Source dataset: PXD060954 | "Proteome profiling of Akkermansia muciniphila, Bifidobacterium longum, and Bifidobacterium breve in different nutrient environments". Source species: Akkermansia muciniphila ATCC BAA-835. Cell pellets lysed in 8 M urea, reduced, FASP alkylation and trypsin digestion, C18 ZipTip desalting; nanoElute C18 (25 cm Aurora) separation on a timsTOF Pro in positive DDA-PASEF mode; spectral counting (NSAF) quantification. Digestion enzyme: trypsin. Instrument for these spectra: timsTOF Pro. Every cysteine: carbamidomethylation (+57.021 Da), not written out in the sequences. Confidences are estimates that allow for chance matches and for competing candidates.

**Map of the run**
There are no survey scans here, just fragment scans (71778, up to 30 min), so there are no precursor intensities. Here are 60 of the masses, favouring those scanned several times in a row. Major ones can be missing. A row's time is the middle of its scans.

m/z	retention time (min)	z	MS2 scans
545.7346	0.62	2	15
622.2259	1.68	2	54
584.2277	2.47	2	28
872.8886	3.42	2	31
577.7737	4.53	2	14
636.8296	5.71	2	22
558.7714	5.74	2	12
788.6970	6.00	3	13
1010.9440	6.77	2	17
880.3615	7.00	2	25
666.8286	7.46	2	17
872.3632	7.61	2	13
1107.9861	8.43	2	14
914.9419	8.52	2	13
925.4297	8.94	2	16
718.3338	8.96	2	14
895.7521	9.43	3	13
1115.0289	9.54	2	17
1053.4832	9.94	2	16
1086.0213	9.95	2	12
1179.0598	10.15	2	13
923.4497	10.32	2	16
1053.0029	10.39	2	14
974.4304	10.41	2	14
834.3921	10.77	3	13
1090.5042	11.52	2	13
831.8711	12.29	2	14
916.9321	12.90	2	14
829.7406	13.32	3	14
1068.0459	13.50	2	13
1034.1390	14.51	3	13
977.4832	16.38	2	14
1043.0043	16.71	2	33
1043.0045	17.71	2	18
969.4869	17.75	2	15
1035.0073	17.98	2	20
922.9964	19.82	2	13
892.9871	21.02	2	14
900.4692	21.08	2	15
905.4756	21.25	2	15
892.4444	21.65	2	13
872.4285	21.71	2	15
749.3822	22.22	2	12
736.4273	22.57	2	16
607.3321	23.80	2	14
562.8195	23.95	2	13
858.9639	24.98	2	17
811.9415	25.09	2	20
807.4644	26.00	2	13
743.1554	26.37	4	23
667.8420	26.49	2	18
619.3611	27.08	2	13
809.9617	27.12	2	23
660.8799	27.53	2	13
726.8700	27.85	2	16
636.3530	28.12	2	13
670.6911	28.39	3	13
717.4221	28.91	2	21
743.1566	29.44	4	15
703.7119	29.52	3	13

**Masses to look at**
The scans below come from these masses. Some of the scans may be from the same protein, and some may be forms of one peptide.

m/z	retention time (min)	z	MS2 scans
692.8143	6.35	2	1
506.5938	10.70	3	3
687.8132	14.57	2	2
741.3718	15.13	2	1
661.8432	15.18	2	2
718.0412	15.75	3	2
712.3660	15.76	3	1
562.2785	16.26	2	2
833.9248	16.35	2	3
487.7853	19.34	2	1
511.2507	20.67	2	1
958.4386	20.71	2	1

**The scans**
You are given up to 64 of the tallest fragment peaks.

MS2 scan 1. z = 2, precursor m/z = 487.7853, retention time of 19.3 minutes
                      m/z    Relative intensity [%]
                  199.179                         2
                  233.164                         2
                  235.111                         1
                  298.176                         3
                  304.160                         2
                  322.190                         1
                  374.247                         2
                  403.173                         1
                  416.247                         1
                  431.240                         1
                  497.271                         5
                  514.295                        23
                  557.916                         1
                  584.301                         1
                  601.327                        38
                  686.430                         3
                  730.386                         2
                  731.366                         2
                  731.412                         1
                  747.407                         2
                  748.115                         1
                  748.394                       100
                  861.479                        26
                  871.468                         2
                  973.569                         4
Best candidate: ILFSPLER
Estimated confidence: 0.98
Labelled peaks: 748.394 [y6], 601.327 [y5], 861.479 [y7], 514.295 [y4], 497.271 [y4-NH3], 298.176 [internal SPL], 730.386 [y6-H2O], 731.366 [y6-NH3], 199.179 [a2], 304.160 [y2], 584.301 [y5-NH3], 431.240 [y7^2]

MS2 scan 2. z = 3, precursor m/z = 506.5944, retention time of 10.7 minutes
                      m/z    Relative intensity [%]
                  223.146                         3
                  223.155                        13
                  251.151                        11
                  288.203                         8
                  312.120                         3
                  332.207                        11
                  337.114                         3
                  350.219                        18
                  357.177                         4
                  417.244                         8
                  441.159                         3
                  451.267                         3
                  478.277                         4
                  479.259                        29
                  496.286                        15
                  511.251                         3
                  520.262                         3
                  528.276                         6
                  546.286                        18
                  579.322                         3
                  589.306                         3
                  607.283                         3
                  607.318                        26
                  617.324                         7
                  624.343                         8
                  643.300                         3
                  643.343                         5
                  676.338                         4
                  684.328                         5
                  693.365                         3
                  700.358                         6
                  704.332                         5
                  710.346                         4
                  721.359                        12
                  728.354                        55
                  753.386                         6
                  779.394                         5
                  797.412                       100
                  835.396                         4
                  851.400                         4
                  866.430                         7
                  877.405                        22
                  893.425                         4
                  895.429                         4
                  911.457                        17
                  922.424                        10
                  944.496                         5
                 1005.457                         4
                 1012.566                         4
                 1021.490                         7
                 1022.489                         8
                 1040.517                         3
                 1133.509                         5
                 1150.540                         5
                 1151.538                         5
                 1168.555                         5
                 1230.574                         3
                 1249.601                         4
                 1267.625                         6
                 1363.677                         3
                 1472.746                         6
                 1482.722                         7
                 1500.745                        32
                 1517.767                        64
Best candidate: no peptide assigned

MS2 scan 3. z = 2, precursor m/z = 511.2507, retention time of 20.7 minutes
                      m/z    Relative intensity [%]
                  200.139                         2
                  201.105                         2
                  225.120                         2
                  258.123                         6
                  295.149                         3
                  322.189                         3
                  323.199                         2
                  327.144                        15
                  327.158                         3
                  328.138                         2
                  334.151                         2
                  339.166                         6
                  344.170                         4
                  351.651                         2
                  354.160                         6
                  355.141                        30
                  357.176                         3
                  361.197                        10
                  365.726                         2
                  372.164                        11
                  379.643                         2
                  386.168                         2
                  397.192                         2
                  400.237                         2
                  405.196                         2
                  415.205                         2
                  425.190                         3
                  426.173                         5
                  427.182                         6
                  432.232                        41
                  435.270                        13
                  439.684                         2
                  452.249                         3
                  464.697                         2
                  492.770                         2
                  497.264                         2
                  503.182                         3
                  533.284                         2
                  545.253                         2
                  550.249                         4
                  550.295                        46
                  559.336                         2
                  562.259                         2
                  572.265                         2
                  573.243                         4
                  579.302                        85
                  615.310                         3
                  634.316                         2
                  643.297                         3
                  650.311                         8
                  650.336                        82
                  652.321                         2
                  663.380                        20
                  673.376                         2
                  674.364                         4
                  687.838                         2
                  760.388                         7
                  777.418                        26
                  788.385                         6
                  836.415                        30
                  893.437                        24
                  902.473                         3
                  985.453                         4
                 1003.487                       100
Best candidate: QGWAFAWR
Estimated confidence: 0.99
Labelled peaks: 579.302 [y4], 650.336 [y5], 432.232 [y3], 836.415 [y6], 355.141 [b3-NH3], 893.437 [y7], 372.164 [b3], 361.197 [y2], 258.123 [internal WA], 426.173 [b4-NH3], 573.243 [b5-NH3], 344.170 [a3], 643.297 [b6-H2O], 425.190 [b4-H2O], 415.205 [y3-NH3], 572.265 [b5-H2O]

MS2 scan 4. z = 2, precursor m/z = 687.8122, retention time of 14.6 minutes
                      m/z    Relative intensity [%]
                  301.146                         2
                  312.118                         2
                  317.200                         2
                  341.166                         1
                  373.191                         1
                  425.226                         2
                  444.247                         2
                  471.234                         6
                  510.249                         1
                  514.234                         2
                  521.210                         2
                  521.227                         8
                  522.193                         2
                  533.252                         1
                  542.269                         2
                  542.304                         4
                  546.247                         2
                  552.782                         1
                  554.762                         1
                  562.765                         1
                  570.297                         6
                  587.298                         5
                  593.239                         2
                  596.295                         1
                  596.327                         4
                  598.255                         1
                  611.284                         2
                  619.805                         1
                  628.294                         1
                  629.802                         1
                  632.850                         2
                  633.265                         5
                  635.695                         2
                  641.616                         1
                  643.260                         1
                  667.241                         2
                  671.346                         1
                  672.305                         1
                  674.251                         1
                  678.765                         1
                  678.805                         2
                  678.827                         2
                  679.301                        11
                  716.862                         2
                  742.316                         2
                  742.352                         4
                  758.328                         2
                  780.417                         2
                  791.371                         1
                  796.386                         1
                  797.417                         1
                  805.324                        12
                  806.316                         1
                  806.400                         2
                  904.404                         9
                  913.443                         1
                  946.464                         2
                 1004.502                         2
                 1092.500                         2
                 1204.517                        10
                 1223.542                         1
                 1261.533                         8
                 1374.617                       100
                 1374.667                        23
Best candidate: unassigned

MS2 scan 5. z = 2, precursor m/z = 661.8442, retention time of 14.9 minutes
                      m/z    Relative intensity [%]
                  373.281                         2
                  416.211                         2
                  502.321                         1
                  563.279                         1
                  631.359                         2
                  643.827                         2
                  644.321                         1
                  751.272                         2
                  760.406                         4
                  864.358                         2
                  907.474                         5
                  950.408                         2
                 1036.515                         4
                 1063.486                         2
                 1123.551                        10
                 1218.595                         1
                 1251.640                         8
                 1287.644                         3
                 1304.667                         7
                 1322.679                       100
Best candidate: AKSEFEEELLK
Estimated confidence: 0.99
Labelled peaks: 1322.679 [precursor], 1123.551 [y9], 1251.640 [y10], 907.474 [y7], 760.406 [y6], 1036.515 [y8], 416.211 [b4], 631.359 [y5], 1063.486 [b9], 950.408 [b8], 373.281 [y3], 502.321 [y4], 563.279 [b5]

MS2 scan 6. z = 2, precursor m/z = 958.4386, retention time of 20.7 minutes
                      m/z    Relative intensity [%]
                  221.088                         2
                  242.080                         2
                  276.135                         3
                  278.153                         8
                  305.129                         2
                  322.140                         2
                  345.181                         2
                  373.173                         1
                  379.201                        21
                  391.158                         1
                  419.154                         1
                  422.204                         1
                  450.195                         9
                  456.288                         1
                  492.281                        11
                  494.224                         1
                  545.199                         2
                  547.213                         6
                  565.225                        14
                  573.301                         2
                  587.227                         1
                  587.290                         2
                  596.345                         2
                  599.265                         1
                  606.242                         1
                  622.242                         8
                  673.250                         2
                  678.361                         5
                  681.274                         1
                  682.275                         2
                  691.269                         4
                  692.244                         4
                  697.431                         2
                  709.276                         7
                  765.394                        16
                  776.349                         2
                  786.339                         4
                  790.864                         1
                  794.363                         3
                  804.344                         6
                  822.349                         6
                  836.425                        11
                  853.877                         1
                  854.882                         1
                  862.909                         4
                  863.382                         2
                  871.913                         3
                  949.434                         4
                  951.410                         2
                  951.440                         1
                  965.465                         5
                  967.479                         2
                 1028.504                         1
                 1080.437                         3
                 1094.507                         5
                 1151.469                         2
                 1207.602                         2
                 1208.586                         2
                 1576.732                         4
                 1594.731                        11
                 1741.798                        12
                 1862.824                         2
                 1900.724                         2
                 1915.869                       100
Best candidate: SSFQDGSLEEASWITMK
Estimated confidence: 0.99
Labelled peaks: 1915.869 [precursor], 379.201 [y3], 765.394 [y6], 565.225 [b5], 1741.798 [y15], 1594.731 [y14], 492.281 [y4], 836.425 [y7], 450.195 [b4], 278.153 [y2], 622.242 [b6], 709.276 [b7], 804.344 [b8-H2O], 822.349 [b8], 547.213 [b5-H2O], 678.361 [y5], 1094.507 [y9], 965.465 [y8], 691.269 [b7-H2O], 949.434 [precursor-H2O^2], 1576.732 [y14-H2O], 692.244 [b7-NH3], 862.909 [y15-NH3^2], 1080.437 [b10], 276.135 [internal FQ], 794.363 [a8], 322.140 [b3], 1207.602 [y10], 951.410 [b9], 1151.469 [b11], 391.158 [internal FQD], 422.204 [a4]

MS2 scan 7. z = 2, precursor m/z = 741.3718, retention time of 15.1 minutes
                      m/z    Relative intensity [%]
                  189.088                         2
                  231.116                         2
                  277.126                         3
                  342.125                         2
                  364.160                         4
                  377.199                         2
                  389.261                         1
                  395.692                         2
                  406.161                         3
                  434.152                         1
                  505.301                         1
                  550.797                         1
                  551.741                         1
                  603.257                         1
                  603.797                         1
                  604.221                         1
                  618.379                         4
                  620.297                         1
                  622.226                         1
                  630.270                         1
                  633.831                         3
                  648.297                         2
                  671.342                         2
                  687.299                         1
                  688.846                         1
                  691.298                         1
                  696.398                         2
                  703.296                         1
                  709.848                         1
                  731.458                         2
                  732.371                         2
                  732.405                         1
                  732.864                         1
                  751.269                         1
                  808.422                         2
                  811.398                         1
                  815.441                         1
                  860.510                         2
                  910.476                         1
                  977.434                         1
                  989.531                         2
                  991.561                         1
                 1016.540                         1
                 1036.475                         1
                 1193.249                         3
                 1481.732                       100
Best candidate: SEFEEELLKTEK
Estimated confidence: 0.90
Labelled peaks: 618.379 [y5], 860.510 [y7], 731.458 [y6], 732.371 [precursor-H2O^2], 989.531 [y8], 377.199 [y3], 189.088 [a2], 550.797 [y9-H2O^2], 604.221 [b5-H2O], 603.797 [b10^2], 622.226 [b5], 505.301 [y4], 977.434 [b8], 732.864 [precursor-NH3^2], 688.846 [y11-H2O^2], 751.269 [b6]

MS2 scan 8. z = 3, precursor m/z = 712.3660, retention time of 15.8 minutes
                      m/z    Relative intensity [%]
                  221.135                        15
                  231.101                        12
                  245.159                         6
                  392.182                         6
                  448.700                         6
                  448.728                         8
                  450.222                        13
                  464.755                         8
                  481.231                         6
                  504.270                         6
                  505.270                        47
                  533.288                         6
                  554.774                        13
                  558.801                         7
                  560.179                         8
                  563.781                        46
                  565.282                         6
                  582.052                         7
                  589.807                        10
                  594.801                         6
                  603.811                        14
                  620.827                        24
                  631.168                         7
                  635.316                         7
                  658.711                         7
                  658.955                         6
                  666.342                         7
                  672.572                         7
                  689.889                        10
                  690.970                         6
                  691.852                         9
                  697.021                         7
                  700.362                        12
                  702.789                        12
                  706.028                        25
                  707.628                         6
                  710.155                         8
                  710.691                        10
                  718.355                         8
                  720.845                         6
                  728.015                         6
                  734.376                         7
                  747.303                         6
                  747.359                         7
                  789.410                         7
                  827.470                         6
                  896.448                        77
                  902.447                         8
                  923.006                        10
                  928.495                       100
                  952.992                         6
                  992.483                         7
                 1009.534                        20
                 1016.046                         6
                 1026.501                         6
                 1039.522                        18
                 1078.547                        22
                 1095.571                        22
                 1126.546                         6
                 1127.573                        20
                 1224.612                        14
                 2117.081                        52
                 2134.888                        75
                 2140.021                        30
Best candidate: TEVRPSPELSQ(-nh3)PIDVEVEK
Estimated confidence: 0.40
Other contenders: anything else 0.60
Labelled peaks: 928.495 [y8], 896.448 [b8], 505.270 [b9^2], 563.781 [y10^2], 1078.547 [b10-H2O], 1009.534 [b9], 1039.522 [y9], 554.774 [y10-H2O^2], 231.101 [b2], 700.362 [y6-H2O], 464.755 [y8^2], 448.728 [b8^2], 718.355 [y6], 1126.546 [y10], 952.992 [y17^2], 504.270 [y4]

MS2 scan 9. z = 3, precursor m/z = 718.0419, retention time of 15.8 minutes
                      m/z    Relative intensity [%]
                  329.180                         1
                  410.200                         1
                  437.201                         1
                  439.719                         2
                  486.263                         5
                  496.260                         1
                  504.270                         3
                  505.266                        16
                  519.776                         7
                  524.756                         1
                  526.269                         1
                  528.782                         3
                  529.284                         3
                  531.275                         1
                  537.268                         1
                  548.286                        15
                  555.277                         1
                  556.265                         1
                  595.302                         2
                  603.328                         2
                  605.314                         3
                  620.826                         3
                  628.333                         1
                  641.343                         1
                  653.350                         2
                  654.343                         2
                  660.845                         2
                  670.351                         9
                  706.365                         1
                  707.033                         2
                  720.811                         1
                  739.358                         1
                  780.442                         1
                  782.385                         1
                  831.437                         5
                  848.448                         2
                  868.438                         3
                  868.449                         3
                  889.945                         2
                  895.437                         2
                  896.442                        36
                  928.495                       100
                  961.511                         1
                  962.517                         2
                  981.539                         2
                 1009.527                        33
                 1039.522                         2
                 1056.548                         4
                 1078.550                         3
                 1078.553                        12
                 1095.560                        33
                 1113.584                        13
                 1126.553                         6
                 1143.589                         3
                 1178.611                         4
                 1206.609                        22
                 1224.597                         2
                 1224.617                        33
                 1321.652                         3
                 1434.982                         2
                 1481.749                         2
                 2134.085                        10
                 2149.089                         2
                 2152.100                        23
Best candidate: TEVRPSPELSQPIDVEVEK
Estimated confidence: 0.99
Labelled peaks: 928.495 [y8], 896.442 [b8], 1009.527 [b9], 1224.617 [b11], 2152.100 [precursor], 1206.609 [b11-H2O], 505.266 [b9^2], 1078.553 [b10-H2O], 670.351 [b6], 519.776 [y9-H2O^2], 1126.553 [y10-NH3], 486.263 [b4], 831.437 [y7], 1056.548 [y9], 529.284 [y9^2 13C], 1143.589 [y10], 528.782 [y9^2], 504.270 [y4], 868.449 [a8], 1321.652 [b12], 439.719 [b8-H2O^2], 603.328 [y5], 981.539 [a9], 653.350 [internal PIDVEV], 1039.522 [y9-NH3], 641.343 [y17^3], 496.260 [b9-H2O^2], 329.180 [internal LSQ], 555.277 [internal PELSQ], 961.511 [y17^2]

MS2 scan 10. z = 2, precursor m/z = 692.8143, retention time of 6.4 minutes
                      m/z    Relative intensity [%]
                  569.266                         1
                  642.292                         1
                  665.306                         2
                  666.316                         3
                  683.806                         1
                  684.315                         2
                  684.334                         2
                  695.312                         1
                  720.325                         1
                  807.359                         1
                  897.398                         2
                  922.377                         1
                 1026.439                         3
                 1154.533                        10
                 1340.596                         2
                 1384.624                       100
Best candidate: TEKETMSDASASK
Estimated confidence: 0.99
Labelled peaks: 1384.624 [precursor], 1154.533 [y11], 1026.439 [y10], 684.315 [precursor-NH3^2], 897.398 [y9], 665.306 [y7], 807.359 [b7], 642.292 [y12^2], 683.806 [precursor-H2O^2], 569.266 [y11-NH3^2], 720.325 [b6], 922.377 [b8]

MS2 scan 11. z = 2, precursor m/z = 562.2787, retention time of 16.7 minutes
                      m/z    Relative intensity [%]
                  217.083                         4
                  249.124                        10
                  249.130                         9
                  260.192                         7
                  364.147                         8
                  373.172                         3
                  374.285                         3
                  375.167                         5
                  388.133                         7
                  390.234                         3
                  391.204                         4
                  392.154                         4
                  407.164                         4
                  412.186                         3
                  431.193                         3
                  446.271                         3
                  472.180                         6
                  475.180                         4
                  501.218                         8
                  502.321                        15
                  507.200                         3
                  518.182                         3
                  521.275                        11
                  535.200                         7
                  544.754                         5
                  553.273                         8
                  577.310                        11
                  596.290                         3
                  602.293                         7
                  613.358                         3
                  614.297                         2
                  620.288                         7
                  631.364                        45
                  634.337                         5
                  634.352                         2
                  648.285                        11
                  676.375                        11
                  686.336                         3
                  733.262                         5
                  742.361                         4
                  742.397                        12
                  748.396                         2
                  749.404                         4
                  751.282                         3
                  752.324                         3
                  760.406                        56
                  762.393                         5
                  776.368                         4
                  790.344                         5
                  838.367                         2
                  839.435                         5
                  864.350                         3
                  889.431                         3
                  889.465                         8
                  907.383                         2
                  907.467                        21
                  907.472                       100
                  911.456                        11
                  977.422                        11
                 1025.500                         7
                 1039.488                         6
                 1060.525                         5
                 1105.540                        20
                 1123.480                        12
Against scan 5, this peptide measures about 199.13 Da lighter. The peaks in common include that scan's y4, y5, y6 and y7. Moved by the same mass: that scan's b4 to 217.083 (b2 here), b5 to 364.147 (b3 here), b8 to 751.282 (b6 here), b9 to 864.350 (b7 here).
Best candidate: SEFEEELLK
Estimated confidence: 0.99
Labelled peaks: 907.472 [y7], 760.406 [y6], 631.364 [y5], 502.321 [y4], 742.397 [y6-H2O], 364.147 [b3], 553.273 [precursor-H2O^2], 889.465 [y7-H2O], 501.218 [internal EEEL], 260.192 [y2], 388.133 [internal EEE], 535.200 [internal EFEE], 733.262 [b6-H2O], 217.083 [b2], 475.180 [b4-H2O], 864.350 [b7], 751.282 [b6], 613.358 [y5-H2O]

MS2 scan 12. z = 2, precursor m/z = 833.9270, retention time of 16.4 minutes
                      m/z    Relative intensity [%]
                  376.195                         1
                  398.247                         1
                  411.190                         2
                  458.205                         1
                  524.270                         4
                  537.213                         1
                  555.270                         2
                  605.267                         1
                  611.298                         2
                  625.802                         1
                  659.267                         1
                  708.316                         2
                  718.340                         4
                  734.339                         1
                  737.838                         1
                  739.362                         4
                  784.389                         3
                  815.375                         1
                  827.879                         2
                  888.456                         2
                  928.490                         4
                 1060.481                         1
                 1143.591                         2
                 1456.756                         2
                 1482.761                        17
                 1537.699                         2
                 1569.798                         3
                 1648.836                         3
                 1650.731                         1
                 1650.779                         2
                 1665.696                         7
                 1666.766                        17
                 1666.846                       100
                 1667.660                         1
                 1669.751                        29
Relative to scan 9, this peptide measures about 485.26 Da lighter. The peaks in common include scan 9's y8 and y10. Moved by the same mass: that scan's b9 to 524.270 (b5 here), b11 to 739.362 (b7 here).
Best candidate: PSPELSQPIDVEVEK
Estimated confidence: 0.90
Labelled peaks: 1666.846 [precursor], 1482.761 [y13], 524.270 [b5], 928.490 [y8], 739.362 [b7], 1569.798 [y14], 611.298 [b6], 1143.591 [y10], 411.190 [b4]

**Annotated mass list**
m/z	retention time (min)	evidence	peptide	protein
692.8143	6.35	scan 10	TEKETMSDASASK	tatA
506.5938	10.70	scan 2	not assigned	-
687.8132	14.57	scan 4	not assigned	-
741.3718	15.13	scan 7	SEFEEELLKTEK	tatA
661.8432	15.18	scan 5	AKSEFEEELLK	tatA
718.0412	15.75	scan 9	TEVRPSPELSQPIDVEVEK	tatA
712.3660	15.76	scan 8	TEVRPSPELSQ(-nh3)PIDVEVEK (only a guess)	tatA, if the peptide is right
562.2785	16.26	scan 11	SEFEEELLK	tatA
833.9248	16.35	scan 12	PSPELSQPIDVEVEK	tatA
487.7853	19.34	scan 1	ILFSPLER	Binding-protein-dependent transport systems inner membrane component (B2UND3)
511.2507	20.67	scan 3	QGWAFAWR	Binding-protein-dependent transport systems inner membrane component (B2UND3)
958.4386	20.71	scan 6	SSFQDGSLEEASWITMK	Binding-protein-dependent transport systems inner membrane component (B2UND3)

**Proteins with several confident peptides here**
- Scans 1, 3 and 6: 3 peptides of Binding-protein-dependent transport systems inner membrane component (Amuc_0407, B2UND3). These scans cover residues 52-68, 188-195 and 245-252 of its 263 residues.
- Scans 5, 7, 9, 10, 11 and 12: 6 peptides of Sec-independent protein translocase protein TatA (tatA, B2UMD4). These scans cover residues 48-90 of its 99 residues. Scan 8 may belong here too.